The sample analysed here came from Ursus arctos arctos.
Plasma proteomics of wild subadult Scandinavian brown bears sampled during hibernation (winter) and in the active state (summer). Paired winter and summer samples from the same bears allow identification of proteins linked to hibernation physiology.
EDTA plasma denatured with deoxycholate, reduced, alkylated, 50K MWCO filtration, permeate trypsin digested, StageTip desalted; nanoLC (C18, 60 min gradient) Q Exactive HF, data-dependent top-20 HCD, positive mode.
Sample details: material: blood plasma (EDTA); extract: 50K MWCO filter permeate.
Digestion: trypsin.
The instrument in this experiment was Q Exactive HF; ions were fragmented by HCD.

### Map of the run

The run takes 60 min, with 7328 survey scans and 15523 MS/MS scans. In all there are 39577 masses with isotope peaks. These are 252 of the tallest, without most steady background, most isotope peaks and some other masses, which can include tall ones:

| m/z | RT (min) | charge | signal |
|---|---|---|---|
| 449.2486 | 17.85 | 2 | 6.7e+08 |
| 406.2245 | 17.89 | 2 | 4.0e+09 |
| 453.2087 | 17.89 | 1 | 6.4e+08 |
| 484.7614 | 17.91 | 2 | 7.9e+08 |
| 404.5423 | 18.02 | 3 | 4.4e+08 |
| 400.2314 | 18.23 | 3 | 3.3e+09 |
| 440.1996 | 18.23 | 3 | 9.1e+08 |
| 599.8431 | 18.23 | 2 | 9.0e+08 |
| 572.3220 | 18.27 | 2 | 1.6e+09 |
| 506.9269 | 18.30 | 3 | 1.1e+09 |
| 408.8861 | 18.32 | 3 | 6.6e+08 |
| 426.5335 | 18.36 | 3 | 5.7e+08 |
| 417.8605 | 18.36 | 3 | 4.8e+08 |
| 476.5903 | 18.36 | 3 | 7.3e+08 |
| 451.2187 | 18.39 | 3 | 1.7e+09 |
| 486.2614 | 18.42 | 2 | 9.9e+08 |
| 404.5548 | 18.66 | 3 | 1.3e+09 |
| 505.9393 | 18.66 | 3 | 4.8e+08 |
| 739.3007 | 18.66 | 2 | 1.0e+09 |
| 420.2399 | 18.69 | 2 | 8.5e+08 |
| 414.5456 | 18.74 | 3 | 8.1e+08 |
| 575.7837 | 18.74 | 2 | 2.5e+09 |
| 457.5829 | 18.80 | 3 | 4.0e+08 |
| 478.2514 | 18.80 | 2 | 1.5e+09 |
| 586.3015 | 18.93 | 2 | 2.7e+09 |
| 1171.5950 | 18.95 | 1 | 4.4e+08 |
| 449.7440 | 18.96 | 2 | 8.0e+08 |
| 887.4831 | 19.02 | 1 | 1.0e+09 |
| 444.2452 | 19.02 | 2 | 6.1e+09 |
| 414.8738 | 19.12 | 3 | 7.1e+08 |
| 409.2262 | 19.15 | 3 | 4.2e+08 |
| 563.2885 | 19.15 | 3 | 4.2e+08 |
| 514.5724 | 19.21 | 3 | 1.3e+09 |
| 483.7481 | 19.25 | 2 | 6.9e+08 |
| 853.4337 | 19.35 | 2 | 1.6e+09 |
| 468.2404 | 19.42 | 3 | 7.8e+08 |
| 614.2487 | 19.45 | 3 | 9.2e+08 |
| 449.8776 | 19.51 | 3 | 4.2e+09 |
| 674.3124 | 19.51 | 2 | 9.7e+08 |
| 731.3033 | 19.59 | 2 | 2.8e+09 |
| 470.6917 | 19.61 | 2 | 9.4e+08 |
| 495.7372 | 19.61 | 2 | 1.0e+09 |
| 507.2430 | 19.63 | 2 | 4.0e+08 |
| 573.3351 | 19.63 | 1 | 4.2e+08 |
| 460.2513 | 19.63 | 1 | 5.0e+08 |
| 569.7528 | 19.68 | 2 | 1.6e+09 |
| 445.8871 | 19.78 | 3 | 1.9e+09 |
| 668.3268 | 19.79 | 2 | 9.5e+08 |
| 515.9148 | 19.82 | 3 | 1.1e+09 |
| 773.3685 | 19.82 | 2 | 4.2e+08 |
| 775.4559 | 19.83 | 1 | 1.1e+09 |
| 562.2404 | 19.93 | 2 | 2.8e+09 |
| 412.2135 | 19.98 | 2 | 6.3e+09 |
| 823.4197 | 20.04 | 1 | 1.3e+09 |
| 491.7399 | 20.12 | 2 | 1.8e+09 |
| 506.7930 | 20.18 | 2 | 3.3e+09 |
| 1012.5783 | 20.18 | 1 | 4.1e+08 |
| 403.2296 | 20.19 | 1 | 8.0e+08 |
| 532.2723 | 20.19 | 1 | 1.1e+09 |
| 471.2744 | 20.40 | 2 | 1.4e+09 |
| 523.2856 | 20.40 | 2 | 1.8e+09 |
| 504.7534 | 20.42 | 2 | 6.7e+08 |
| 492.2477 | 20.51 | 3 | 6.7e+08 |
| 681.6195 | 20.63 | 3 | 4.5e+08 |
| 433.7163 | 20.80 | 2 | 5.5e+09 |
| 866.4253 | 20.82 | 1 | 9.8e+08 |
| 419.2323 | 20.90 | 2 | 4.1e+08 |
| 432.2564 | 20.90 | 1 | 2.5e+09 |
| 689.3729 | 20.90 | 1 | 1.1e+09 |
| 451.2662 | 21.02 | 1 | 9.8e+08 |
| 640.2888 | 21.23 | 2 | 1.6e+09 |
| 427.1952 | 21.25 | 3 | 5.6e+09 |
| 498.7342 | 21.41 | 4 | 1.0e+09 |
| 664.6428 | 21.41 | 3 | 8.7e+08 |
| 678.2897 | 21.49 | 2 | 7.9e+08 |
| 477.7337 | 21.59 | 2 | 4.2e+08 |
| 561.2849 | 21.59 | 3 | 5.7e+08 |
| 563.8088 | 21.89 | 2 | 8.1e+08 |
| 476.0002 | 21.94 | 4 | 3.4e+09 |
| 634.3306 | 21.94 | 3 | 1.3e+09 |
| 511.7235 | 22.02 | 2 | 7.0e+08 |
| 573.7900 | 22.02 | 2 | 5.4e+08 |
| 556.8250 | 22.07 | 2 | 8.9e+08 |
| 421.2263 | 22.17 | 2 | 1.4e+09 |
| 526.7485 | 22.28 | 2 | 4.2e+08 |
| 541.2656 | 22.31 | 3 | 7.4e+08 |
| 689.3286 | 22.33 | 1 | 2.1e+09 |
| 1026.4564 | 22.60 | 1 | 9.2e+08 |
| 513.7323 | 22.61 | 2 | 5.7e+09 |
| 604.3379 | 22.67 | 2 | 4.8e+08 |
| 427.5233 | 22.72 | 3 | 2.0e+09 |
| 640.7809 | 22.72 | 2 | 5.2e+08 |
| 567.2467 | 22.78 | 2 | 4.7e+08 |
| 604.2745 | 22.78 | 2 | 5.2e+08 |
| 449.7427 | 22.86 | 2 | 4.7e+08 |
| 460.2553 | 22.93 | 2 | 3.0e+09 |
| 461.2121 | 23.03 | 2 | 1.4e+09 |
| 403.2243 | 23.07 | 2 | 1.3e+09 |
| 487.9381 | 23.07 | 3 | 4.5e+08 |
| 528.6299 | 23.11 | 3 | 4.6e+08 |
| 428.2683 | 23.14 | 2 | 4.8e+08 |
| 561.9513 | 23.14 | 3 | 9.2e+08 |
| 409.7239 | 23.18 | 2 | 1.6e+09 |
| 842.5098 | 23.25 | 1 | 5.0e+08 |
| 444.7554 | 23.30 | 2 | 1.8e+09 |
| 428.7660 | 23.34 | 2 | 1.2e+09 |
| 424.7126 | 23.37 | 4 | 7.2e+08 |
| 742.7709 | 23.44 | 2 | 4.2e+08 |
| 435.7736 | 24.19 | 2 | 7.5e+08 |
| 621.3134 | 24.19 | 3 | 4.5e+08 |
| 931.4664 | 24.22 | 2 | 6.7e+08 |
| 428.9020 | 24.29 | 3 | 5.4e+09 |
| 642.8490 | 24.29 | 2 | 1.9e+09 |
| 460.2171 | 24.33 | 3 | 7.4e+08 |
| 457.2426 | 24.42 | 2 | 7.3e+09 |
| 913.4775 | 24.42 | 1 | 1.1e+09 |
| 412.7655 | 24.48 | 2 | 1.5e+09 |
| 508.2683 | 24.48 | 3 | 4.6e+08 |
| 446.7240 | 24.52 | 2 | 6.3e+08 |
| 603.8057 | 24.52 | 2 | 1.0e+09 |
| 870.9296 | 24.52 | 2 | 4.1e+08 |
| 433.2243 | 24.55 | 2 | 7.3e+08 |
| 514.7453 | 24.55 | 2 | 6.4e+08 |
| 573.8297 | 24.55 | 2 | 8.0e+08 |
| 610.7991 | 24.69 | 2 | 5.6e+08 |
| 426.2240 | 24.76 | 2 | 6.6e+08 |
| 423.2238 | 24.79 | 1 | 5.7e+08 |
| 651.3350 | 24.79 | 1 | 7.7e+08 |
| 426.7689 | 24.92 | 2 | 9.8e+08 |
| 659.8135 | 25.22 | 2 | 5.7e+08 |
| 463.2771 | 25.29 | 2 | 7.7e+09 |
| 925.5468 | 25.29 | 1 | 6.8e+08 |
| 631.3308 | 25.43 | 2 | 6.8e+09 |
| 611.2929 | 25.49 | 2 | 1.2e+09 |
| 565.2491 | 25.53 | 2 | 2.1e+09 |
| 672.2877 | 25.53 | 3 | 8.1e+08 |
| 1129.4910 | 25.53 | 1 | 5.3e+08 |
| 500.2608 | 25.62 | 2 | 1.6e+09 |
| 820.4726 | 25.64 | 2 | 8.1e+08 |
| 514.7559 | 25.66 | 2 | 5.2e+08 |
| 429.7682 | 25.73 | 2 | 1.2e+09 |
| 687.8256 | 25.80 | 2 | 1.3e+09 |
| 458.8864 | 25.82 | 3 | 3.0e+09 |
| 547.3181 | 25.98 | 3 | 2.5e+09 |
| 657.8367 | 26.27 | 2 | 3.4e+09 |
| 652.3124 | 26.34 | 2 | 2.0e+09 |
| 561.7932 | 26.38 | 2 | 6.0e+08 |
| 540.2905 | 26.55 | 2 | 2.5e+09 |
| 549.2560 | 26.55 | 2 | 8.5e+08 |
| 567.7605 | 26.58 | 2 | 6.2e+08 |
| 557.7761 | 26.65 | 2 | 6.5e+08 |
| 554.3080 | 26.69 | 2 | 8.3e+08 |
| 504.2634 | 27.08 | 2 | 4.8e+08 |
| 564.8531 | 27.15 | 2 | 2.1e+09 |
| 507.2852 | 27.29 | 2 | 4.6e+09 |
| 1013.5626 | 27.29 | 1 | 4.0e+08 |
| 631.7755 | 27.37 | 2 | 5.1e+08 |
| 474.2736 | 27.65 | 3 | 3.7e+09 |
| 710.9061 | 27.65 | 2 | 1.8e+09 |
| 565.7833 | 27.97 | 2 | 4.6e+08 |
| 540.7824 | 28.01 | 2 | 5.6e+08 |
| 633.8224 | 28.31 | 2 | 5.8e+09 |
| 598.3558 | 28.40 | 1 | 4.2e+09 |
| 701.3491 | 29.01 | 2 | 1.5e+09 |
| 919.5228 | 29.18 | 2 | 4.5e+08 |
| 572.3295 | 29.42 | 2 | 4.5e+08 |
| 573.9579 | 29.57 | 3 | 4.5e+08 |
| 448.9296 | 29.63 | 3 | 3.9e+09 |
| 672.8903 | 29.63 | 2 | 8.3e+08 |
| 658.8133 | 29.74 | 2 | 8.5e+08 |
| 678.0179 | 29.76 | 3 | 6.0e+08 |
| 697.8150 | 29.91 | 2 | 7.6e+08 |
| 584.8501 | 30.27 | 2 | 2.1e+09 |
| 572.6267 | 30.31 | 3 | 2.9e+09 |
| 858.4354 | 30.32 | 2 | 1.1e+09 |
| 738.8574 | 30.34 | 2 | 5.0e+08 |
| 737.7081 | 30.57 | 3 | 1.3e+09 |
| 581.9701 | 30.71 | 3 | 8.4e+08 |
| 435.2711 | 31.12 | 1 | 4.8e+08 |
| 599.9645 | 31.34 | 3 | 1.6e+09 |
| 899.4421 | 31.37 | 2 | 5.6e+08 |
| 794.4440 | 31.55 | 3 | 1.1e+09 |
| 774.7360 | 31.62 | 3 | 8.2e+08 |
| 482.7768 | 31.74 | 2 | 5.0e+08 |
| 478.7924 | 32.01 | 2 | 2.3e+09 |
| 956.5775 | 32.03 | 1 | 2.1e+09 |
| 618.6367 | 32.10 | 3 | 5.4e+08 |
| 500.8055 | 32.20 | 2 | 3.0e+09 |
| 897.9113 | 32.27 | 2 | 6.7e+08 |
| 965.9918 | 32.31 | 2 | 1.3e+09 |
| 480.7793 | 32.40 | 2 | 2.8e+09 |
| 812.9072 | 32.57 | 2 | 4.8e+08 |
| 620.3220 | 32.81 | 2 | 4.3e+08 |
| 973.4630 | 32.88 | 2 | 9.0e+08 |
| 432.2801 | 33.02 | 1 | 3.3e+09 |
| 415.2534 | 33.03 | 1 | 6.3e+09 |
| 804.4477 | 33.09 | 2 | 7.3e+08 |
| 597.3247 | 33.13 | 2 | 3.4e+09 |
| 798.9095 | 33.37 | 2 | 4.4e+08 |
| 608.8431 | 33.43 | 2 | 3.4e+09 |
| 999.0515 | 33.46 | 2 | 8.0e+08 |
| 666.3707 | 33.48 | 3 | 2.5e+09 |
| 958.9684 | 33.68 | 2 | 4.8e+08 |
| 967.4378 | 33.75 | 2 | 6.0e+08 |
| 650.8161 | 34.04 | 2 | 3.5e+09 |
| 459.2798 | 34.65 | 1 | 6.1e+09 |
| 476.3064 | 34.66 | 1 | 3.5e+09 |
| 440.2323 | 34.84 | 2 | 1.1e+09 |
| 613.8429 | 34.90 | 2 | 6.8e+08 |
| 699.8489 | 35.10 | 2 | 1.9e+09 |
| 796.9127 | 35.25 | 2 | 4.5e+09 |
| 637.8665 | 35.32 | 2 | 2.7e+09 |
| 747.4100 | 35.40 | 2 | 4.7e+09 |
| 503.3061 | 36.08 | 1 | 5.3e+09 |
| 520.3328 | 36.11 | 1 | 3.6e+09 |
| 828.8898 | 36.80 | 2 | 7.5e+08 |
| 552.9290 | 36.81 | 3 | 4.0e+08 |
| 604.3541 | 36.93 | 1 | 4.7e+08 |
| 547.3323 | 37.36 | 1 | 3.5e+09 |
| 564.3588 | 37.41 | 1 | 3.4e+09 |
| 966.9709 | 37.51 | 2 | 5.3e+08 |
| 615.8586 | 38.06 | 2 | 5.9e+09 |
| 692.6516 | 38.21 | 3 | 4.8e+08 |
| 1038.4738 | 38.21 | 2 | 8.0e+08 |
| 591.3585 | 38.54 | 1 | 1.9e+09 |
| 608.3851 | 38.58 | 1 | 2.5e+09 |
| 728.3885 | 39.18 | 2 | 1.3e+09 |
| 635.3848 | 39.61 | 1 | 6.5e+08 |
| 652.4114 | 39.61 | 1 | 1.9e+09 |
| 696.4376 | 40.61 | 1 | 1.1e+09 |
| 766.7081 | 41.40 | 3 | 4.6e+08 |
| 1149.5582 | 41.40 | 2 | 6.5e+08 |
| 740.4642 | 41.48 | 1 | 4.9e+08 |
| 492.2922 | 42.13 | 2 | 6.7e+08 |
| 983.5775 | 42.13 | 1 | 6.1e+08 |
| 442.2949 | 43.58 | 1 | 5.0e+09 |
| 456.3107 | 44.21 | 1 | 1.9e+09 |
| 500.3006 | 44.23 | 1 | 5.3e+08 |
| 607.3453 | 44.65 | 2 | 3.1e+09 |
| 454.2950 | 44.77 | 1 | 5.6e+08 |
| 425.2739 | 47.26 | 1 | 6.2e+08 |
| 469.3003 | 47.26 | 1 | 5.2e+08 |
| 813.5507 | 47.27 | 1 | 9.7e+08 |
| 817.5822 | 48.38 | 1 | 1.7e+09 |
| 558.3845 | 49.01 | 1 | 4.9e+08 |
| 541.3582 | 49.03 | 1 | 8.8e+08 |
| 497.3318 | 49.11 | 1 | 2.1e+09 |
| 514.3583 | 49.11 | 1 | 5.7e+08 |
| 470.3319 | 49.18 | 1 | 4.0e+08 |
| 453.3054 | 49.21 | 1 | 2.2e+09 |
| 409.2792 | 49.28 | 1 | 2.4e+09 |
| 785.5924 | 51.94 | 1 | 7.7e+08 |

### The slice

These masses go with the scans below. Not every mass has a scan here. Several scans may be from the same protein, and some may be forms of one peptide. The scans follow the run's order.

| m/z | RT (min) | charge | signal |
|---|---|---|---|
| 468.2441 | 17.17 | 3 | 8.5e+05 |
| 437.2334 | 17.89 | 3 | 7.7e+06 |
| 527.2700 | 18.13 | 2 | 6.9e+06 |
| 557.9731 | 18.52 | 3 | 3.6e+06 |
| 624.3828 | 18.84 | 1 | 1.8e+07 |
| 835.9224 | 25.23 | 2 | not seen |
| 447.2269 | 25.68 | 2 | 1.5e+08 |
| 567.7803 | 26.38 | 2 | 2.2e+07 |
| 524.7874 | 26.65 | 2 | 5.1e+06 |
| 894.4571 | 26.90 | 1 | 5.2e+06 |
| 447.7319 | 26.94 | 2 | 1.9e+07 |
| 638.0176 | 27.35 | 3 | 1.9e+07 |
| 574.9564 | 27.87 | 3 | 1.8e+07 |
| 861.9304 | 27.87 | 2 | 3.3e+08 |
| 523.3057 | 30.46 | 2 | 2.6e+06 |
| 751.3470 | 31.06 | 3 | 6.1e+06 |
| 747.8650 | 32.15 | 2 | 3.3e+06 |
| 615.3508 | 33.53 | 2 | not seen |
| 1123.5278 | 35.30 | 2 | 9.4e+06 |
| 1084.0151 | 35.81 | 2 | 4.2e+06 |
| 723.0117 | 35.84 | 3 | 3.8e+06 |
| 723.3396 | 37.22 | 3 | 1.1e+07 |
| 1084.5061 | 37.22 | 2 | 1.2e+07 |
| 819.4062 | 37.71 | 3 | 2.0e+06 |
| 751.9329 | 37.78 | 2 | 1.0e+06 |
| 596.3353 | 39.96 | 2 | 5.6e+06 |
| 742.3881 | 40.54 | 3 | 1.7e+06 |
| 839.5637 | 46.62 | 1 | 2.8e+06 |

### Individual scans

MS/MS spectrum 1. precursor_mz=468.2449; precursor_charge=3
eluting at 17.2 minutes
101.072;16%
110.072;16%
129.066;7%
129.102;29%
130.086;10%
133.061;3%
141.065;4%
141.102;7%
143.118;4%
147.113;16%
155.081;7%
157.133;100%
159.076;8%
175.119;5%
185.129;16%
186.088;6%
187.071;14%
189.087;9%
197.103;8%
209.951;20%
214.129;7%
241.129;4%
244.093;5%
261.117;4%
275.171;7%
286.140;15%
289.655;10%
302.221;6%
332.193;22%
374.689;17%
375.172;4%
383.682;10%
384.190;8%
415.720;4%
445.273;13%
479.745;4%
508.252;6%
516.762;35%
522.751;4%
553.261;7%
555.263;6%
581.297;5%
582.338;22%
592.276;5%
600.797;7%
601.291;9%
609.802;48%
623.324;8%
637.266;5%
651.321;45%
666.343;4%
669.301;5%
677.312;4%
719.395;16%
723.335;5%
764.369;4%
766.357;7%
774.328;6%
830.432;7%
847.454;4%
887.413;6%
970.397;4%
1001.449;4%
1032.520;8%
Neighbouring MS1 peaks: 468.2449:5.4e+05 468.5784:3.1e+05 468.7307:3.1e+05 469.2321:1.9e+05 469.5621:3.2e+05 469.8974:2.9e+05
Best candidate: AIGEGQQHHLGGAK
Match probability: 99%
Other contenders: -
From: Fibrinogen gamma chain (FGG, A0A452RFM3, Ursus americanus)
Fragment ions: imm Q 101.072, imm H 110.072, int GA 129.066, y1-H2O 129.102, y1-NH3 130.086, y1 147.113, a2 157.133, int GE-CO 159.076, b2 185.129, int GQ 186.088, int GE 187.071, int GEG 244.093, y3 275.171, y4 332.193, y8-NH3++ 415.720, y5 445.273, y9-NH3++ 479.745, y10-NH3++ 508.252, y11++ 581.297, y6 582.338, y12-H2O++ 600.797, y12-NH3++ 601.291, y12++ 609.802, y13++ 666.343, y7 719.395, y8-NH3 830.432, y8 847.454

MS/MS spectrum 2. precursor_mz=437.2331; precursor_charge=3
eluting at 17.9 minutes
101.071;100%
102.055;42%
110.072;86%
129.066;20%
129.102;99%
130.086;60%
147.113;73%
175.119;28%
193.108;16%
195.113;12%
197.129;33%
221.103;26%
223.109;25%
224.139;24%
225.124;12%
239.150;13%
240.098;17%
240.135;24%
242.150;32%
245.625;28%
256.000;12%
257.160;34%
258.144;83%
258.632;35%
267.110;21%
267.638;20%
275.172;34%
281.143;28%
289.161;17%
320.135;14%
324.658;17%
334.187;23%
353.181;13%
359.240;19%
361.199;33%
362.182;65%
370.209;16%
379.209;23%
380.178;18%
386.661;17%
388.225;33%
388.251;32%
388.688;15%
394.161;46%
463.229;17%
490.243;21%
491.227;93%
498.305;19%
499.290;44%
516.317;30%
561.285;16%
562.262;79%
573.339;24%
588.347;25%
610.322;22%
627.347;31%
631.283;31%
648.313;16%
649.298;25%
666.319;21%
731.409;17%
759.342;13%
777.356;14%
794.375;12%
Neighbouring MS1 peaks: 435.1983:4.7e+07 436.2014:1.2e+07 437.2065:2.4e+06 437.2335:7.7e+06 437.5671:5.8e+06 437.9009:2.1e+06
Best candidate: QLHEASQQLQK
Match probability: 99%
Other contenders: -
From: Apolipoprotein B-100 (APOB, A0A8M1F8I6, Ursus maritimus)
Fragment ions: a1 101.071, imm E 102.055, imm H 110.072, y1-H2O 129.102, y1-NH3 130.086, y1 147.113, b2-H2O 224.139, b2-NH3 225.124, b2 242.150, b4-H2O++ 245.625, y2-H2O 257.160, y2-NH3 258.144, int HE 267.110, y2 275.172, b5-H2O++ 281.143, b6-H2O++ 324.658, b3-H2O 361.199, b3-NH3 362.182, int QQL 370.209, b3 379.209, y3 388.251, b7-H2O++ 388.688, b4-H2O 490.243, b4-NH3 491.227, y4-H2O 498.305, y4-NH3 499.290, y4 516.317, b5-H2O 561.285, b5-NH3 562.262, y5-NH3 627.347, b6-H2O 648.313, b6-NH3 649.298, b6 666.319, y6 731.409, b7-NH3 777.356, b7 794.375

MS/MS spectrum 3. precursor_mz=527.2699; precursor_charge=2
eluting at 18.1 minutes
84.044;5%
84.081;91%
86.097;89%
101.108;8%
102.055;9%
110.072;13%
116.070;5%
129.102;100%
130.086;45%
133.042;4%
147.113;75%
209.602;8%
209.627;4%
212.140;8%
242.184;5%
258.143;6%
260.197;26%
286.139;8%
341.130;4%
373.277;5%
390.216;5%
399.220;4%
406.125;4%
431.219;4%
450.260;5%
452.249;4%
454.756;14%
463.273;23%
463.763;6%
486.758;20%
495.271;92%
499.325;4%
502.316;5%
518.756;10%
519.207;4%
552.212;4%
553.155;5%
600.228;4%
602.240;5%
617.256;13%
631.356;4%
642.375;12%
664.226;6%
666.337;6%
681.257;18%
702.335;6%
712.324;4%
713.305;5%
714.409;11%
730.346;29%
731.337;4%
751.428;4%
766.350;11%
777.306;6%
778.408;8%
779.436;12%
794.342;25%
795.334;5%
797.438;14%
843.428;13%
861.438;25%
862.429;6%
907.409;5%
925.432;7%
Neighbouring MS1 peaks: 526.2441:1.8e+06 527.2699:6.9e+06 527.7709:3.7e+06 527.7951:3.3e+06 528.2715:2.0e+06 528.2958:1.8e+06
Best candidate: KM[Oxidation]M[Oxidation]EEIIK
Match probability: 99%
Other contenders: -
From: Fibrinogen gamma chain (FGG, A0A452RFM3, Ursus americanus)
Fragment ions: imm E-H2O 84.044, imm K-NH3 84.081, imm L/I 86.097, a1 101.108, imm E 102.055, y1-H2O 129.102, y1-NH3 130.086, y1 147.113, b2-CH4SO 212.140, y2-H2O 242.184, y2 260.197, b5++ 341.130, y3 373.277, int M[Oxidation]EE 406.125, precursor-CH4SO++ 495.271, y4 502.316, precursor-NH3++ 518.756, int M[Oxidation]EEI 519.207, b4 552.212, b5-CH4SO 617.256, y5 631.356, b5-NH3 664.226, b5 681.257, b6-NH3 777.306, y6 778.408, b6 794.342, b7-CH4SO 843.428, y7-CH4SO 861.438, b7 907.409, y7 925.432

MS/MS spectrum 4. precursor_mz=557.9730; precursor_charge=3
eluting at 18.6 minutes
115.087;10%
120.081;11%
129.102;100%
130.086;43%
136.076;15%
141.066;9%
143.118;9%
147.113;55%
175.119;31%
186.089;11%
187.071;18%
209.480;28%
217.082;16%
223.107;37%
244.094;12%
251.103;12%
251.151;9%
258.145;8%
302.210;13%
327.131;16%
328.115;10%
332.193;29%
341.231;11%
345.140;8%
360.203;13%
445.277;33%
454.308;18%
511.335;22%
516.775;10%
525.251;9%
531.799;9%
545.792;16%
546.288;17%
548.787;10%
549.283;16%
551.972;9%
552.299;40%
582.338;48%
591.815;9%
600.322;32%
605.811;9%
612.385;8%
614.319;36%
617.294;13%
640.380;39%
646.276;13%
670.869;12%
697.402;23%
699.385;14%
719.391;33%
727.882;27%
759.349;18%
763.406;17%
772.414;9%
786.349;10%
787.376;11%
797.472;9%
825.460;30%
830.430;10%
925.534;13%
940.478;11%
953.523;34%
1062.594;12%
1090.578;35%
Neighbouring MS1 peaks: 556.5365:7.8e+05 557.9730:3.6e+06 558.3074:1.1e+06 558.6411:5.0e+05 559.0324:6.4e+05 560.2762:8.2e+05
Compared with scan 1, the neutral mass is about 269.18 Da heavier. Shared peaks include scan 1's y1, y4, y5, y6 and y7. Shifted by that mass: that scan's b2 to 454.308 (b4 here).
Best candidate: RLAIGEGQQHHLGGAK
Match probability: 99%
Other contenders: -
From: Fibrinogen gamma chain (FGG, A0A452RFM3, Ursus americanus)
Fragment ions: y1-H2O 129.102, y1-NH3 130.086, y1 147.113, int GQ 186.089, int GE 187.071, int GEG 244.094, int HL 251.151, y3-NH3 258.145, y4 332.193, b3 341.231, y7++ 360.203, y5 445.277, b4 454.308, b5 511.335, y10++ 516.775, b10++ 545.792, precursor-H2O+++ 551.972, precursor-NH3+++ 552.299, y6 582.338, b11-NH3++ 605.811, a6 612.385, b11++ 614.319, b6 640.380, b12++ 670.869, b7 697.402, b13++ 699.385, y7 719.391, b14++ 727.882, b15++ 763.406, b8 825.460, y8-NH3 830.430, b9 953.523, b10 1090.578

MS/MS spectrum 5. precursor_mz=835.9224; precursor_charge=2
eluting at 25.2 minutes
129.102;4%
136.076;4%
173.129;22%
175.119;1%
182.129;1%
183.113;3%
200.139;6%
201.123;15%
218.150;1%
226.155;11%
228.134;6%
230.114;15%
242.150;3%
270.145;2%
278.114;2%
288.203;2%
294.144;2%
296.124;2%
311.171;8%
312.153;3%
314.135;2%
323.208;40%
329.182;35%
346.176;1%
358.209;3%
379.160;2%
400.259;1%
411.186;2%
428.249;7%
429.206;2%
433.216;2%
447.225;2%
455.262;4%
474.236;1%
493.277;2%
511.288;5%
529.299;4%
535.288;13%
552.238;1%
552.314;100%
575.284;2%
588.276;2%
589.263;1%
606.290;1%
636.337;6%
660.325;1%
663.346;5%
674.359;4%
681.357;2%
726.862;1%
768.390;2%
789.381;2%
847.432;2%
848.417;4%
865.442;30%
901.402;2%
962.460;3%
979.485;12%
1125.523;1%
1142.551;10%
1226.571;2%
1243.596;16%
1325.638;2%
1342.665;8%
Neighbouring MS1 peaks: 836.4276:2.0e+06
Best candidate: SIQVTYNPSEPPKPN
Match probability: 99%
Other contenders: -
From: Fibrinogen gamma chain (FGG, A0A452RFM3, Ursus americanus)
Fragment ions: imm Y 136.076, a2 173.129, b2-H2O 183.113, int QV-CO 200.139, b2 201.123, int PK 226.155, int QV 228.134, y2 230.114, int IQ 242.150, int YN 278.114, int PSE-H2O 296.124, b3-H2O 311.171, b3-NH3 312.153, int PSE 314.135, int PPK 323.208, b3 329.182, y3 358.209, int TYN 379.160, a4 400.259, int PSEP 411.186, b4 428.249, y4 455.262, b5-H2O 511.288, b5 529.299, y5-NH3 535.288, y5 552.314, int PSEPPK 636.337, y6-H2O 663.346, y6 681.357, y13-H2O++ 726.862, y7 768.390, b7-NH3 789.381, y8-H2O 847.432, y8-NH3 848.417, y8 865.442, y9-NH3 962.460, y9 979.485, y10-NH3 1125.523, y10 1142.551, y11-NH3 1226.571, y11 1243.596, y12-NH3 1325.638, y12 1342.665

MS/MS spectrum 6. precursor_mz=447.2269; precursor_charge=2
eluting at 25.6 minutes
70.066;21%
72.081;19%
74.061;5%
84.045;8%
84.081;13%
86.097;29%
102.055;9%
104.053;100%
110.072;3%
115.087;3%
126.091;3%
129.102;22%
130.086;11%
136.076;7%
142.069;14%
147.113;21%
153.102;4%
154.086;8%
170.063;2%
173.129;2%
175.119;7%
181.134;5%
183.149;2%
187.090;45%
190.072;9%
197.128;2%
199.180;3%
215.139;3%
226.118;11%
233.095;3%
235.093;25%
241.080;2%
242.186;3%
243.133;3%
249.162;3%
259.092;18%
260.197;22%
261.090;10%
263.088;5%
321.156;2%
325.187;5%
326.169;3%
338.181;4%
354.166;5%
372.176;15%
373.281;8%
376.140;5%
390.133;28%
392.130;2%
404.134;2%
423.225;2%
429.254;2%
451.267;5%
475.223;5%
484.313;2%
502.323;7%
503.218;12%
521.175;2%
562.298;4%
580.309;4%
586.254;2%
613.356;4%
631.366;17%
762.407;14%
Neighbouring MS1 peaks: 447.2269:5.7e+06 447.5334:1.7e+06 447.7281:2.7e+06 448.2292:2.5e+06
Compared with scan 3, the neutral mass is about 160.09 Da lighter. Recurring here: that scan's y1, y2, y3, y4 and y5. Shifted by that mass: that scan's b4 to 392.130 (b3 here), b5 to 521.175 (b4 here).
Best candidate: MMEEIIK
Match probability: 99%
Other contenders: -
From: Fibrinogen gamma chain (FGG, A0A452RFM3, Ursus americanus)
Fragment ions: imm E-H2O 84.045, imm K-NH3 84.081, imm L/I 86.097, imm E 102.055, imm M 104.053, y1-H2O 129.102, y1-NH3 130.086, y1 147.113, int EI-CO 215.139, int ME-CO 233.095, a2 235.093, int EE-H2O 241.080, y2-H2O 242.186, int EI 243.133, int EE 259.092, y2 260.197, int ME 261.090, b2 263.088, int EEI-H2O 354.166, int EEI 372.176, y3 373.281, int MEE 390.133, b3 392.130, y4-H2O 484.313, y4 502.323, int MEEI 503.218, b4 521.175, y5-H2O 613.356, y5 631.366, y6 762.407

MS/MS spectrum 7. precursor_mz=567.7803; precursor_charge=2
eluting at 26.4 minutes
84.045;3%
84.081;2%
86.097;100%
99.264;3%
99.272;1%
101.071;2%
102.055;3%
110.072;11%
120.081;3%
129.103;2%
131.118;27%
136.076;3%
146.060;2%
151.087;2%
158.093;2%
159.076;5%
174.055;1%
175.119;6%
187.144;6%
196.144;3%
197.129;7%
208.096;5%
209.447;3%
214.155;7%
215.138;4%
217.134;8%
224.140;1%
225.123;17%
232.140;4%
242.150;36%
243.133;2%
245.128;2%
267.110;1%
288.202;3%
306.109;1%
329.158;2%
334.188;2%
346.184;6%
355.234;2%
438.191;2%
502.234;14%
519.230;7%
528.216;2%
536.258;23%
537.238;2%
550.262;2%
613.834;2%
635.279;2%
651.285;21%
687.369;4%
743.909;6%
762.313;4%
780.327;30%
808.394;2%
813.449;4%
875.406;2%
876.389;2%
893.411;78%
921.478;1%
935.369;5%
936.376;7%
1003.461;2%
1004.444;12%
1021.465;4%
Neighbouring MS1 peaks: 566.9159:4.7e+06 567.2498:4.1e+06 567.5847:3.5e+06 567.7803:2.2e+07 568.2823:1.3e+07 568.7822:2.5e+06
Best candidate: IQLEDW[Trp->Kynurenin]NGR
Match probability: 90%
Other contenders: -
From: Fibrinogen gamma chain (FGG, A0A452RFM3, Ursus americanus)
Fragment ions: imm E-H2O 84.045, imm L/I 86.097, imm Q 101.071, imm E 102.055, y1-NH3 158.093, y1 175.119, a2 214.155, int LE-CO 215.138, b2-H2O 224.140, b2-NH3 225.123, y2 232.140, b2 242.150, int LE 243.133, int DW[Trp->Kynurenin] 306.109, y3-NH3 329.158, y3 346.184, b3 355.234, y8-H2O++ 502.234, y4-NH3 519.230, y4 536.258, y5 651.285, y6-H2O 762.313, y6 780.327, y7-H2O 875.406, y7-NH3 876.389, y7 893.411, y8-H2O 1003.461, y8-NH3 1004.444, y8 1021.465

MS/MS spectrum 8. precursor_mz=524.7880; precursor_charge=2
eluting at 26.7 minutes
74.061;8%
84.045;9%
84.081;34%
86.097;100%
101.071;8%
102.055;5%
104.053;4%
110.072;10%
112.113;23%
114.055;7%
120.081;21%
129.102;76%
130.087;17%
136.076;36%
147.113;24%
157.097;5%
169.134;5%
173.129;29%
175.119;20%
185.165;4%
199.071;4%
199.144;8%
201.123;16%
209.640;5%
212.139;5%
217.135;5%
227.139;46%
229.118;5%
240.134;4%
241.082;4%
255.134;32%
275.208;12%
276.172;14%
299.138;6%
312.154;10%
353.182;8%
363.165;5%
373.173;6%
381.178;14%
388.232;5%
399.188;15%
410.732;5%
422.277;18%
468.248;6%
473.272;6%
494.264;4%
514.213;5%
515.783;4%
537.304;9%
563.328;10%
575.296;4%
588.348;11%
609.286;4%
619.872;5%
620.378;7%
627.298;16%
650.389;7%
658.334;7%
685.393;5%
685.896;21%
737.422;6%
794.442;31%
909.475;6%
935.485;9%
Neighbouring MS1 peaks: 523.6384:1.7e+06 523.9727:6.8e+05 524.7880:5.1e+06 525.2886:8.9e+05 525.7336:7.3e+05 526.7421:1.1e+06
Best candidate: [Delta:H(2)C(2)]-LDGSLDFKK
Match probability: 85%
Other contenders: -
From: Fibrinogen gamma chain (FGG, A0A452RFM3, Ursus americanus)
Fragment ions: imm K-NH3 84.081, imm L/I 86.097, a1 112.113, imm F 120.081, y1-H2O 129.102, y1-NH3 130.087, y1 147.113, int SL-CO 173.129, int SL 201.123, a2 227.139, int LD 229.118, b2 255.134, y2 275.208, int FK 276.172, b3 312.154, int DGSL 373.173, b4-H2O 381.178, b4 399.188, y3 422.277, b5-H2O 494.264, precursor-H2O++ 515.783, y4 537.304, b6-H2O 609.286, b6 627.298, y5 650.389, y6 737.422, y7 794.442, y8 909.475

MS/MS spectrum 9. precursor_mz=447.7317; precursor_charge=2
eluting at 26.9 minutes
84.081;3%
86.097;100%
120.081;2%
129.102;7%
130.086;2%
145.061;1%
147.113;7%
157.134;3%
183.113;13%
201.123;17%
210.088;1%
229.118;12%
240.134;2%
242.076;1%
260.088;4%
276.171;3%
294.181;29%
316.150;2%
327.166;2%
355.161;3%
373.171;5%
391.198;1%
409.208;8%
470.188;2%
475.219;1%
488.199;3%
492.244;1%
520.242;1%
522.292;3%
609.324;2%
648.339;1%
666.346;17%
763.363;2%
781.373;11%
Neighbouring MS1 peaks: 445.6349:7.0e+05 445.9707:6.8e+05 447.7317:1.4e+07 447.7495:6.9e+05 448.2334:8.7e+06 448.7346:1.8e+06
Best candidate: LDGSLDFK
Match probability: 99%
Other contenders: -
From: Fibrinogen gamma chain (FGG, A0A452RFM3, Ursus americanus)
Fragment ions: imm K-NH3 84.081, imm L/I 86.097, imm F 120.081, y1-H2O 129.102, y1-NH3 130.086, int GS 145.061, y1 147.113, a2 201.123, b2 229.118, int DGS-H2O 242.076, int DGS 260.088, y2-H2O 276.171, y2 294.181, int SLD 316.150, b4-H2O 355.161, b4 373.171, y3-H2O 391.198, y3 409.208, y4 522.292, y5 609.324, y6-H2O 648.339, y6 666.346, y7-H2O 763.363, y7 781.373

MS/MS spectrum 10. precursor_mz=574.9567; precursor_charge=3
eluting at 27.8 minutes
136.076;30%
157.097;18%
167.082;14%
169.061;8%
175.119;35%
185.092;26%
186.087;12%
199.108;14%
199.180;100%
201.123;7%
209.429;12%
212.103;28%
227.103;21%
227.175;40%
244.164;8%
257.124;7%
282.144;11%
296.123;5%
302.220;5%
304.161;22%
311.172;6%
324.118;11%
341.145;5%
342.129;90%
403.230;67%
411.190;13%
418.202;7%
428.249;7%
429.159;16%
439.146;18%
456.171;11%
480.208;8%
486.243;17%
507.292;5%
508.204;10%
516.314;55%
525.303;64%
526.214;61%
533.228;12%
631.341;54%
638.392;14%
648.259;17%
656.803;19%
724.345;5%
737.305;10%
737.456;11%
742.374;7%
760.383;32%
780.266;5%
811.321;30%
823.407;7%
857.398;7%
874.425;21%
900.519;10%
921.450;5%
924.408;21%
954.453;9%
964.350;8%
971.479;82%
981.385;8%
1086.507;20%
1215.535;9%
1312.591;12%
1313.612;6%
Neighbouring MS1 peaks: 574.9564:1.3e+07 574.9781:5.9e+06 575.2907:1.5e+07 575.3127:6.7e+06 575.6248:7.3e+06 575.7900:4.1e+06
Best candidate: IIPSPEDPNEDIVER
Match probability: 99%
Other contenders: -
From: Joining chain of multimeric IgA and IgM (JCHAIN, A0A452QYQ7, Ursus americanus)
Fragment ions: int PS-CO 157.097, int PS-H2O 167.082, y1 175.119, int PS 185.092, int PE-CO 199.108, a2 199.180, int PN 212.103, int PE 227.103, b2 227.175, int PSP 282.144, y2 304.161, int PED-H2O 324.118, int PNE 341.145, int PED 342.129, y3 403.230, int PSPE 411.190, int SPED 429.159, int EDPN 456.171, y8++ 486.243, y4 516.314, int PSPED 526.214, y5 631.341, y11++ 656.803, y6-H2O 742.374, y6 760.383, y7-NH3 857.398, y7 874.425, y8-NH3 954.453, y8 971.479, y9 1086.507, y11 1312.591

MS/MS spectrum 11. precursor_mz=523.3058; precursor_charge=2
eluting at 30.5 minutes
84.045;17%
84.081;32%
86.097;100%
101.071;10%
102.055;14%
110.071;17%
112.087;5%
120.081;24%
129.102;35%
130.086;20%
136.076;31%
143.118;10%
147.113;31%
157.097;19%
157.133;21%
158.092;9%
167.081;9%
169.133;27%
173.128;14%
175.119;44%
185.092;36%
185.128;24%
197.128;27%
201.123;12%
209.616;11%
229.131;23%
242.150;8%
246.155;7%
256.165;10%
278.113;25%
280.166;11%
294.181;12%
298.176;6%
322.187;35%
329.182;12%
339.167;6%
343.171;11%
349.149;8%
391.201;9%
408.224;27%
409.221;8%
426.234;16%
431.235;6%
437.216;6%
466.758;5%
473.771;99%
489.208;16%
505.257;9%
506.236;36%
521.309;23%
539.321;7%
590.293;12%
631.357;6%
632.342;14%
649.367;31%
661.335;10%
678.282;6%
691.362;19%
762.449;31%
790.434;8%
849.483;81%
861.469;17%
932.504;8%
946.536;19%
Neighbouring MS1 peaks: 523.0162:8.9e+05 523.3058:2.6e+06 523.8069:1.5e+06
Best candidate: VPSIQINFK
Match probability: 99%
Other contenders: -
From: Apolipoprotein B-100 (APOB, A0A8M1F8I6, Ursus maritimus)
Fragment ions: imm Q-NH3 84.045, imm K-NH3 84.081, imm L/I 86.097, imm Q 101.071, imm F 120.081, y1-H2O 129.102, y1-NH3 130.086, y1 147.113, int PS-CO 157.097, int PS-H2O 167.081, a2 169.133, int SI-CO 173.128, int PS 185.092, b2 197.128, int SI 201.123, int IQ 242.150, a3 256.165, int PSI-H2O 280.166, y2 294.181, int PSI 298.176, int SIQ 329.182, y3-NH3 391.201, y3 408.224, int PSIQ 426.234, y8++ 473.771, y4 521.309, int PSIQI 539.321, y5-NH3 632.342, y5 649.367, y6 762.449, y7 849.483, y8 946.536

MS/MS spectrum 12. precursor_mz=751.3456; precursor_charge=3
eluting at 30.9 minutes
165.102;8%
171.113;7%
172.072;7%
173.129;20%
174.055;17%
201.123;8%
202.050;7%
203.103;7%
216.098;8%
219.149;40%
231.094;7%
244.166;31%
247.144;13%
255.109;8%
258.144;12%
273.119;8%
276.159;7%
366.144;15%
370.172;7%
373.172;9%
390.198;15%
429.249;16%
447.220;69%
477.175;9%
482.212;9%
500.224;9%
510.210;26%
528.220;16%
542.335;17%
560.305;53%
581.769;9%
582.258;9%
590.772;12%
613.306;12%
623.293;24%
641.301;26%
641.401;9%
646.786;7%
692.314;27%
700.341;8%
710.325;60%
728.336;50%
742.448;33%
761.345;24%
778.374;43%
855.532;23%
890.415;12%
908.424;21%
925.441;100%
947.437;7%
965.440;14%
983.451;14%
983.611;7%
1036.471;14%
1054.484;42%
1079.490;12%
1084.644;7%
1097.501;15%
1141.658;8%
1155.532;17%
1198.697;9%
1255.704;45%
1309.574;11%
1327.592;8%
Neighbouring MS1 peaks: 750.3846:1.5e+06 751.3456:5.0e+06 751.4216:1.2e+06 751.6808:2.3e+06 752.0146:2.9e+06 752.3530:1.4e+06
Best candidate: EGFGHLSPTGNTEFW[Dioxidation]LGNEK
Match probability: 90%
Other contenders: -
From: Fibrinogen gamma chain (FGG, A0A452RFM3, Ursus americanus)
Fragment ions: int LG 171.113, int GN 172.072, int LS-CO 173.129, int LS 201.123, int NT 216.098, int TGN-H2O 255.109, y2-H2O 258.144, int TGN 273.119, int FW[Dioxidation] 366.144, int PTGN 370.172, y3-NH3 373.172, y3 390.198, y4 447.220, a5 500.224, b5-H2O 510.210, b5 528.220, y5 560.305, b12-H2O++ 590.772, a6 613.306, b6-H2O 623.293, b6 641.301, a7 700.341, b7-H2O 710.325, b7 728.336, y6-NH3 761.345, y6 778.374, b9-H2O 908.424, y7 925.441, b10-H2O 965.440, b10 983.451, y8-H2O 1036.471, y8 1054.484, b11-H2O 1079.490, b11 1097.501, y9 1155.532, b13-H2O 1309.574, b13 1327.592

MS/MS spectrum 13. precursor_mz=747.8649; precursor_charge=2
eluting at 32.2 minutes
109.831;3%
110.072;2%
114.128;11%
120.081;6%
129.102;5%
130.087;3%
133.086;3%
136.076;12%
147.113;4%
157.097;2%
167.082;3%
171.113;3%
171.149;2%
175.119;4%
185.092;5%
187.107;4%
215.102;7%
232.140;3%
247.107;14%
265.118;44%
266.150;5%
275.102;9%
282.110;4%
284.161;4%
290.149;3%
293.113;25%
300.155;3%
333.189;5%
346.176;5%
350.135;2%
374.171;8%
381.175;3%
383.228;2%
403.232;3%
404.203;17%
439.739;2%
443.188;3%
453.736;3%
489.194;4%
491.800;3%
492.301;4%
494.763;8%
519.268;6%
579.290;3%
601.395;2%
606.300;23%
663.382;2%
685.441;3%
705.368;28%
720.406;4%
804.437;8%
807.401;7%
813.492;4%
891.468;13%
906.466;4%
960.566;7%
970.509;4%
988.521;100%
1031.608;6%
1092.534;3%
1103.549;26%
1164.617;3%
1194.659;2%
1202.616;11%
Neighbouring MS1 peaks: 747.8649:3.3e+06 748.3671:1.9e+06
Best candidate: EYVDPSVVSWTGR
Match probability: 99%
Other contenders: -
From: Apolipoprotein B-100 (APOB, A0A8M1F8I6, Ursus maritimus)
Fragment ions: imm Y 136.076, int PS-CO 157.097, int PS-H2O 167.082, y1 175.119, int PS 185.092, int SV 187.107, int VD 215.102, y2 232.140, a2 265.118, int PSV-H2O 266.150, b2-H2O 275.102, int PSV 284.161, b2 293.113, y3 333.189, b3-H2O 374.171, int PSVV 383.228, b4-H2O 489.194, y9++ 494.763, y4 519.268, y5 606.300, y6 705.368, y7 804.437, y8 891.468, y9-H2O 970.509, y9 988.521, y10 1103.549, y11 1202.616

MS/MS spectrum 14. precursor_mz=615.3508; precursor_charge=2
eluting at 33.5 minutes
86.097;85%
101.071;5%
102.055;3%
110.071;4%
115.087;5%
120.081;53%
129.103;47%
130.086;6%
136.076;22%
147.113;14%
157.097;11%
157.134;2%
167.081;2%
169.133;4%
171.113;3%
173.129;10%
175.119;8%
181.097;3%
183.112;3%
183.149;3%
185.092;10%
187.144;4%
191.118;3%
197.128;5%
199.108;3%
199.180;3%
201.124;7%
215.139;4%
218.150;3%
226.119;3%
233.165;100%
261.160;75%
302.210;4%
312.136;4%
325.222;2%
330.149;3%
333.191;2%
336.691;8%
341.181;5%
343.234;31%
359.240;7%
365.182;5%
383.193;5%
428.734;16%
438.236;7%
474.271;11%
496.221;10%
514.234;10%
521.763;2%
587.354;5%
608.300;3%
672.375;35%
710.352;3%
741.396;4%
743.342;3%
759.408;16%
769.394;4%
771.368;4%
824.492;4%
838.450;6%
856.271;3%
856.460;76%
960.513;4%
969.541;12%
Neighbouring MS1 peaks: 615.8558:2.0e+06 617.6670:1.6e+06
Best candidate: FIIPSPTMPVK
Match probability: 99%
Other contenders: -
From: Apolipoprotein B-100 (APOB, A0A8M1F8I6, Ursus maritimus)
Fragment ions: imm L/I 86.097, imm F 120.081, y1-H2O 129.103, y1-NH3 130.086, y1 147.113, int PS-CO 157.097, int PS-H2O 167.081, int PV-CO 169.133, int PT-CO 171.113, int PT-H2O 181.097, int PS 185.092, int PV 197.128, int PT 199.108, a2 233.165, b2 261.160, int PTM-H2O 312.136, y3-H2O 325.222, int PTM 330.149, y6++ 336.691, y3 343.234, int PSPT 383.193, y8++ 428.734, y4 474.271, int PSPTM 514.234, y6 672.375, y7-H2O 741.396, y7 759.408, y8-H2O 838.450, y8 856.460, y9 969.541

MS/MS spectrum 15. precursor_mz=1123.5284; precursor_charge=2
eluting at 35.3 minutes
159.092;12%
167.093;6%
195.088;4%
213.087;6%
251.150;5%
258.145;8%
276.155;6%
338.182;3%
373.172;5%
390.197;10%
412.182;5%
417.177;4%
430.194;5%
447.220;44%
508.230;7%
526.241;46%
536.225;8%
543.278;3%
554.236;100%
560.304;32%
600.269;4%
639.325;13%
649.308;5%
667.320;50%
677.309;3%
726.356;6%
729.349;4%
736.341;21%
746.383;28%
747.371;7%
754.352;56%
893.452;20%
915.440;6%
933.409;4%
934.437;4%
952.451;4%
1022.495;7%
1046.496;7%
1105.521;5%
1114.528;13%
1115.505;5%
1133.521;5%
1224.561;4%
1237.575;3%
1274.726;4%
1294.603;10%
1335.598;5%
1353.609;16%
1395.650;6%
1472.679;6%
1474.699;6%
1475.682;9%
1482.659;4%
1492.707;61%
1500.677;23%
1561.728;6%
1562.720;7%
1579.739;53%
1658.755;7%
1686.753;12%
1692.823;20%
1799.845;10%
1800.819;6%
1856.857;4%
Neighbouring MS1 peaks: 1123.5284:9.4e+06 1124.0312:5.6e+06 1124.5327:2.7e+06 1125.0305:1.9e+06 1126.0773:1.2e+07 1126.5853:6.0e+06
Against scan 12, the neutral mass is about 5.97 Da lighter. Recurring here: scan 12's y3, y4 and y5.
Best candidate: [Delta:H(2)C(2)]-EGFGHLSPTGNTEFWLGNEK
Match probability: 80%
Other contenders: -
From: Fibrinogen gamma chain (FGG, A0A452RFM3, Ursus americanus), if the peptide is right
Fragment ions: imm W 159.092, int GH-CO 167.093, int GH 195.088, b2 213.087, int HL 251.150, y2-H2O 258.145, y2 276.155, int HLS 338.182, y3-NH3 373.172, y3 390.197, b4 417.177, y4-NH3 430.194, y4 447.220, a5 526.241, b5-H2O 536.225, y5-NH3 543.278, b5 554.236, y5 560.304, a6 639.325, b6-H2O 649.308, b6 667.320, b13++ 677.309, a7 726.356, b7-H2O 736.341, y6 746.383, b7 754.352, y7 893.452, y16++ 915.440, b9-H2O 934.437, b9 952.451, y8 1022.495, precursor-H2O++ 1114.528, b12 1224.561, y10 1237.575, y11 1294.603, b13-H2O 1335.598, b13 1353.609, y12 1395.650, a14 1472.679, y13-H2O 1474.699, y13-NH3 1475.682, b14-H2O 1482.659, y13 1492.707, b14 1500.677, y14-H2O 1561.728, y14-NH3 1562.720, y14 1579.739, a15 1658.755, b15 1686.753, y15 1692.823, b16 1799.845, b17 1856.857

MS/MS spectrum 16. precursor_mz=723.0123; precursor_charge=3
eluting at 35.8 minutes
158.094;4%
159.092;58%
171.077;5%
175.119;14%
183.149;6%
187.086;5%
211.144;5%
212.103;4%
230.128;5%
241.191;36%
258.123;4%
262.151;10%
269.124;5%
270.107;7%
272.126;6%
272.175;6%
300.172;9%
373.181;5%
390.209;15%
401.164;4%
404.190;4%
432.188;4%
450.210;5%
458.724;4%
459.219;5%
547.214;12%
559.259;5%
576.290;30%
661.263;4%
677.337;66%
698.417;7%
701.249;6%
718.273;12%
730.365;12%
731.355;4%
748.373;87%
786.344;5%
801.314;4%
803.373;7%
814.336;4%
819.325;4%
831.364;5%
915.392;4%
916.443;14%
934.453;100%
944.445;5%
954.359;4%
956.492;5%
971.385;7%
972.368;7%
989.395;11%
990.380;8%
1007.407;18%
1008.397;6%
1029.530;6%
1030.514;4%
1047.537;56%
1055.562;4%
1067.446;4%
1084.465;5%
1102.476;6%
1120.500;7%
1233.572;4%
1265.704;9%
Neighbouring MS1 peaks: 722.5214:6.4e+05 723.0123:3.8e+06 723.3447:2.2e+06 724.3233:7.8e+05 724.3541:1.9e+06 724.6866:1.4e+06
Best candidate: TSTPNGYDNGIIWATWQSR
Match probability: 99%
Other contenders: -
From: Fibrinogen gamma chain (FGG, A0A452RFM3, Ursus americanus)
Fragment ions: y1-NH3 158.094, imm W 159.092, b2-H2O 171.077, y1 175.119, int PN 212.103, int WA-CO 230.128, int WA 258.123, y2 262.151, int PNG 269.124, b3-H2O 272.126, int IW-CO 272.175, int IW 300.172, y3-NH3 373.181, y3 390.209, int PNGY 432.188, y7-H2O++ 458.724, y7-NH3++ 459.219, int PNGYD 547.214, y4-NH3 559.259, y4 576.290, int PNGYDN 661.263, y5 677.337, y6-H2O 730.365, y6 748.373, y7-H2O 916.443, y7 934.453, b10-H2O 989.395, b10-NH3 990.380, b10 1007.407, y8-H2O 1029.530, y8-NH3 1030.514, y8 1047.537, b11-H2O 1102.476, b11 1120.500, b12 1233.572

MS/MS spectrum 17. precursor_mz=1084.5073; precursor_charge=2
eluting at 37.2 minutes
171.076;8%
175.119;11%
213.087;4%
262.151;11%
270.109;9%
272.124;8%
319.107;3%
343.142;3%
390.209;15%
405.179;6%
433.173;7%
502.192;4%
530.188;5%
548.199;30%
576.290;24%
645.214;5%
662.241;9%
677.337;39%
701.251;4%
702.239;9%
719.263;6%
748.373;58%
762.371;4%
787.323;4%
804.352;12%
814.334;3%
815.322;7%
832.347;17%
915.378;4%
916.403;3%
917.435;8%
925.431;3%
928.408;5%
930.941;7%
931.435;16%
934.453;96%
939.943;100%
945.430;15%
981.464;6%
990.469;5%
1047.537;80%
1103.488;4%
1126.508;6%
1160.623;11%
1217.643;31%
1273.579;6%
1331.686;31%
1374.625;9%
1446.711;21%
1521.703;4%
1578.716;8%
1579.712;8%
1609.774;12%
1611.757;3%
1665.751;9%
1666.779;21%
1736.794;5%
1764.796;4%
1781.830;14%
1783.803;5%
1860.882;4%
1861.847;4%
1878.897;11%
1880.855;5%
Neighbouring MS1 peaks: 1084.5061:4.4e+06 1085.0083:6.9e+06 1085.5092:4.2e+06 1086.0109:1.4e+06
Compared with scan 16, this peptide measures about 0.98 Da heavier. Shared peaks include that scan's y1, y2, y3, y4, y5, y6, y7 and y8.
Best candidate: TSTPN[Deamidated]GYDNGIIWATWQSR
Match probability: 99%
Other contenders: -
From: Fibrinogen gamma chain (FGG, A0A452RFM3, Ursus americanus)
Fragment ions: b2-H2O 171.076, y1 175.119, int PN[Deamidated] 213.087, y2 262.151, int PN[Deamidated]G 270.109, b3-H2O 272.124, y3 390.209, int PN[Deamidated]GY 433.173, int PN[Deamidated]GYD 548.199, y4 576.290, int PN[Deamidated]GYDN 662.241, y5 677.337, y6 748.373, y7-NH3 917.435, y16-H2O++ 930.941, y16-NH3++ 931.435, y7 934.453, y16++ 939.943, y17-H2O++ 981.464, y17++ 990.469, y8 1047.537, y9 1160.623, y10 1217.643, y11 1331.686, y12 1446.711, y13 1609.774, y15-NH3 1764.796, y15 1781.830, y16-H2O 1860.882, y16-NH3 1861.847

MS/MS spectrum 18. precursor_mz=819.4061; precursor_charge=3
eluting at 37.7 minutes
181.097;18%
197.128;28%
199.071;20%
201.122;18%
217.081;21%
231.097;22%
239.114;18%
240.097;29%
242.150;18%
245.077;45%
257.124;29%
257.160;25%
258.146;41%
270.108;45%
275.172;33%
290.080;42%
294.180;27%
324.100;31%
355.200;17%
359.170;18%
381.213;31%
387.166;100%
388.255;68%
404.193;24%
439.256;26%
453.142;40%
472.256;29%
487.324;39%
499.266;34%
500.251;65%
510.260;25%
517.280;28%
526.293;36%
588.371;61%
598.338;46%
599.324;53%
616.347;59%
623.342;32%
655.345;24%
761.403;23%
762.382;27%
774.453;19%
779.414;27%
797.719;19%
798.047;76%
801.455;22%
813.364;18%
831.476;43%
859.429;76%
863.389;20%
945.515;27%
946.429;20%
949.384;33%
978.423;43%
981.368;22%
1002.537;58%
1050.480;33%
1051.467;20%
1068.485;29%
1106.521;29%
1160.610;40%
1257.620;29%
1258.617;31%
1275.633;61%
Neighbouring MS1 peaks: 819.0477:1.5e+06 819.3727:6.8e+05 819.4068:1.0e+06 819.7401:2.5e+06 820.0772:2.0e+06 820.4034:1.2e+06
Best candidate: QQFLVYC[Carbamidomethyl]EIDGTGNGWTVLQK
Match probability: 99%
Other contenders: -
From: Fibrinogen gamma chain (FGG, A0A452RFM3, Ursus americanus)
Fragment ions: int TV 201.122, b2-H2O 239.114, b2-NH3 240.097, int LQ 242.150, b2 257.124, y2-H2O 257.160, y2-NH3 258.146, y2 275.172, int C[Carbamidomethyl]E 290.080, int YC[Carbamidomethyl] 324.100, b3-NH3 387.166, y3 388.255, b3 404.193, int YC[Carbamidomethyl]E 453.142, y4 487.324, b4-H2O 499.266, b4-NH3 500.251, b4 517.280, y5 588.371, b5-H2O 598.338, b5-NH3 599.324, b5 616.347, b6-H2O 761.403, b6-NH3 762.382, y6 774.453, b6 779.414, y7 831.476, y8 945.515, y9 1002.537, b8-H2O 1050.480, b8-NH3 1051.467, b8 1068.485, y11 1160.610, y12-H2O 1257.620, y12-NH3 1258.617, y12 1275.633

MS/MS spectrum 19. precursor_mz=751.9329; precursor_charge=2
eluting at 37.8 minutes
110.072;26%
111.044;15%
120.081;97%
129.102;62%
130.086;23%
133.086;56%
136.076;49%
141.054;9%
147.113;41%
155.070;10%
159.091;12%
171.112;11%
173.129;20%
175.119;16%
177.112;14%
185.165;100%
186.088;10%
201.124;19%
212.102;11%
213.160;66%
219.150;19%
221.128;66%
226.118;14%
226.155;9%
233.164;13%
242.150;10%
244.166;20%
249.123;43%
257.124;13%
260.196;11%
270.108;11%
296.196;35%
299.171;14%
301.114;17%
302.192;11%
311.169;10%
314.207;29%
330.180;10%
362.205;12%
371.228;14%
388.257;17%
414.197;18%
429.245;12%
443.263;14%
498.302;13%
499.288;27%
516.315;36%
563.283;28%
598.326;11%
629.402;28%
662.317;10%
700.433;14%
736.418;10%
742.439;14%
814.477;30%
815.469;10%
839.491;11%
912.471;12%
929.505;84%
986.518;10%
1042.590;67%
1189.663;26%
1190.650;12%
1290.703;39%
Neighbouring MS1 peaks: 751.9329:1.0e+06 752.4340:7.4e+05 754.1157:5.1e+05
Best candidate: LVTFIDNAIQQLK
Match probability: 99%
Other contenders: -
From: Apolipoprotein B-100 (APOB, A0A8M1F8I6, Ursus maritimus)
Fragment ions: imm F 120.081, y1-H2O 129.102, y1-NH3 130.086, y1 147.113, int VT-CO 173.129, a2 185.165, int NA 186.088, int VT 201.124, b2 213.160, int TF-CO 221.128, int IQ 242.150, int TF 249.123, int QQ 257.124, y2 260.196, b3-H2O 296.196, int NAI 299.171, int DNA 301.114, b3 314.207, int TFI 362.205, y3-NH3 371.228, y3 388.257, int IDNA 414.197, b4-H2O 443.263, y4-H2O 498.302, y4-NH3 499.288, y4 516.315, y5 629.402, y6 700.433, y7 814.477, y8-NH3 912.471, y8 929.505, y9 1042.590, y10 1189.663, y11 1290.703

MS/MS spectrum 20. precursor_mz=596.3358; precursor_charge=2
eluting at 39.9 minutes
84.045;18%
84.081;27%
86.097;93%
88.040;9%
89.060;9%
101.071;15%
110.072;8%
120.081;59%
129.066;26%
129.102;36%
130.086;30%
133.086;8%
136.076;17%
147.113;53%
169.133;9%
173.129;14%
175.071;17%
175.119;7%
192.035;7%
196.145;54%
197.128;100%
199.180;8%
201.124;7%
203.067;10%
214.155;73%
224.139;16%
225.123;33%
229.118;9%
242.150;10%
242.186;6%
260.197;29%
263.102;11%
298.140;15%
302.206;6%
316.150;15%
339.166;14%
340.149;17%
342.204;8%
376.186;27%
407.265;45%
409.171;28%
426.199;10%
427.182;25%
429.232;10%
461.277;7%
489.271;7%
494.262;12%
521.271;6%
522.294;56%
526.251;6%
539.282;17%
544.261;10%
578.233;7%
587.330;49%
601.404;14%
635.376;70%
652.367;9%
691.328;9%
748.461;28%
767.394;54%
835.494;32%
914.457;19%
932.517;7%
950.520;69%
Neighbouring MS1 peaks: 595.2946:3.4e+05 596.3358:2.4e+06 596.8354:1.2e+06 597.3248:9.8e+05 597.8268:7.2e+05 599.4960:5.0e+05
Best candidate: QIDSLIDFLK
Match probability: 99%
Other contenders: -
From: Apolipoprotein B-100 (APOB, A0A8M1F8I6, Ursus maritimus)
Fragment ions: imm Q-NH3 84.045, imm K-NH3 84.081, imm L/I 86.097, imm D 88.040, a1 101.071, imm F 120.081, y1-H2O 129.102, y1-NH3 130.086, y1 147.113, int SL-CO 173.129, int DS-CO 175.071, int SL 201.124, int DS 203.067, a2 214.155, b2-H2O 224.139, b2-NH3 225.123, int ID 229.118, b2 242.150, y2-H2O 242.186, y2 260.197, int DF 263.102, int IDS-H2O 298.140, int IDS 316.150, b3-H2O 339.166, b3-NH3 340.149, int LID 342.204, int IDF 376.186, y3 407.265, b4-H2O 426.199, b4-NH3 427.182, int IDSL 429.232, int LIDF 489.271, y4 522.294, b5-H2O 539.282, precursor-H2O++ 587.330, y5 635.376, b6-H2O 652.367, y6 748.461, b7-H2O 767.394, y7 835.494, b8-H2O 914.457, y8-H2O 932.517, y8 950.520

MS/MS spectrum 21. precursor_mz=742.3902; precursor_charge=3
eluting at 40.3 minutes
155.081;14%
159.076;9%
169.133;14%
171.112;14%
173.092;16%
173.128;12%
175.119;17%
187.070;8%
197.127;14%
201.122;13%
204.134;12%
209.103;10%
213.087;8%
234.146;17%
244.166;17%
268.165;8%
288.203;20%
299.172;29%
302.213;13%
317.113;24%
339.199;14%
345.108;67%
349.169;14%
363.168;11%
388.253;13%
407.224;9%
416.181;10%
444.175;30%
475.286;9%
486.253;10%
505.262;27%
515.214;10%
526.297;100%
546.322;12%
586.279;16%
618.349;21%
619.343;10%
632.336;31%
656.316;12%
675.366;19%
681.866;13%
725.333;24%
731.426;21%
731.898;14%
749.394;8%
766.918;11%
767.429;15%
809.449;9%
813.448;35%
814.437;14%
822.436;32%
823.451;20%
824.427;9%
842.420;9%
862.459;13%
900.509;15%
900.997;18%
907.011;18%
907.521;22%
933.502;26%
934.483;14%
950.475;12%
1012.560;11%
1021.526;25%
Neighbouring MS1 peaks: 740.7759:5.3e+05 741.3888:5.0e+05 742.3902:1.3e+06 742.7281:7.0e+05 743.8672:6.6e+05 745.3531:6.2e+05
Best candidate: AALTEVSLGSAYQAMILGVDSK with an M+1 precursor
Match probability: 90%
Other contenders: -
From: Apolipoprotein B-100 (APOB, A0A8M1F8I6, Ursus maritimus)
Fragment ions: y2 234.146, b4-H2O 339.199, y3 349.169, b5 486.253, y5 505.262, y6 618.349, y7 731.426, b8-H2O 767.429, y8 862.459, y9 933.502, y18++ 934.483

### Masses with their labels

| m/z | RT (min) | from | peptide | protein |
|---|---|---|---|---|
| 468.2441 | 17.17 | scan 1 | AIGEGQQHHLGGAK | FGG |
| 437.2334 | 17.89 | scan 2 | QLHEASQQLQK | APOB |
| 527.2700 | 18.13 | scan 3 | KM[Oxidation]M[Oxidation]EEIIK | FGG |
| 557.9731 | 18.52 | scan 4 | RLAIGEGQQHHLGGAK | FGG |
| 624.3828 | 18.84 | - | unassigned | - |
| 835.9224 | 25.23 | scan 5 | SIQVTYNPSEPPKPN | FGG |
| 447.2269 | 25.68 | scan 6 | MMEEIIK | FGG |
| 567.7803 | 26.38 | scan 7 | IQLEDW[Trp->Kynurenin]NGR | FGG |
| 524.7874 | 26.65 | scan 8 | [Delta:H(2)C(2)]-LDGSLDFKK | FGG |
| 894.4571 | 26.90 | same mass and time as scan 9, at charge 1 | LDGSLDFK | FGG |
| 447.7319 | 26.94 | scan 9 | LDGSLDFK | FGG |
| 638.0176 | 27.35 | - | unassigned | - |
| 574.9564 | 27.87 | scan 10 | IIPSPEDPNEDIVER | JCHAIN |
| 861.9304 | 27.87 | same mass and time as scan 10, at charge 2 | IIPSPEDPNEDIVER | JCHAIN |
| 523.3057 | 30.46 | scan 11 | VPSIQINFK | APOB |
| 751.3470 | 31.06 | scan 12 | EGFGHLSPTGNTEFW[Dioxidation]LGNEK | FGG |
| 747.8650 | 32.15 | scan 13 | EYVDPSVVSWTGR | APOB |
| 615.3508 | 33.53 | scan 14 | FIIPSPTMPVK | APOB |
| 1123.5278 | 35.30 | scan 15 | [Delta:H(2)C(2)]-EGFGHLSPTGNTEFWLGNEK (uncertain) | FGG, if the peptide is right |
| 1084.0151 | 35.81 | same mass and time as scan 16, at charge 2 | TSTPNGYDNGIIWATWQSR | FGG |
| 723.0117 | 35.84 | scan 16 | TSTPNGYDNGIIWATWQSR | FGG |
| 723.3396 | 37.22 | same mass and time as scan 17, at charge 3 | TSTPN[Deamidated]GYDNGIIWATWQSR | FGG |
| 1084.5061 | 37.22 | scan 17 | TSTPN[Deamidated]GYDNGIIWATWQSR | FGG |
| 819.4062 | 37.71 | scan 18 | QQFLVYC[Carbamidomethyl]EIDGTGNGWTVLQK | FGG |
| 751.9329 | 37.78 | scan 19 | LVTFIDNAIQQLK | APOB |
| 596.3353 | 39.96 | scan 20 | QIDSLIDFLK | APOB |
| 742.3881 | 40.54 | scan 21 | AALTEVSLGSAYQAMILGVDSK with an M+1 precursor | APOB |
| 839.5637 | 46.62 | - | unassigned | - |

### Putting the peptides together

- Scans 1, 3, 4, 5, 6, 7, 8, 9, 12, 16, 17 and 18: 11 peptides of Fibrinogen gamma chain (FGG, A0A452RFM3, Ursus americanus). These scans cover residues 89-103, 114-121, 202-222, 224-232, 239-258, 274-282, 383-401 and 417-432 of its 437 residues. Scan 15 may belong here too.
- Scans 2, 11, 13, 14, 19, 20 and 21: 7 peptides of Apolipoprotein B-100 (APOB, A0A8M1F8I6, Ursus maritimus). These scans cover residues 917-927, 1697-1718, 2387-2399, 2620-2628, 4059-4068, 4242-4252 and 4263-4275 of its 4441 residues.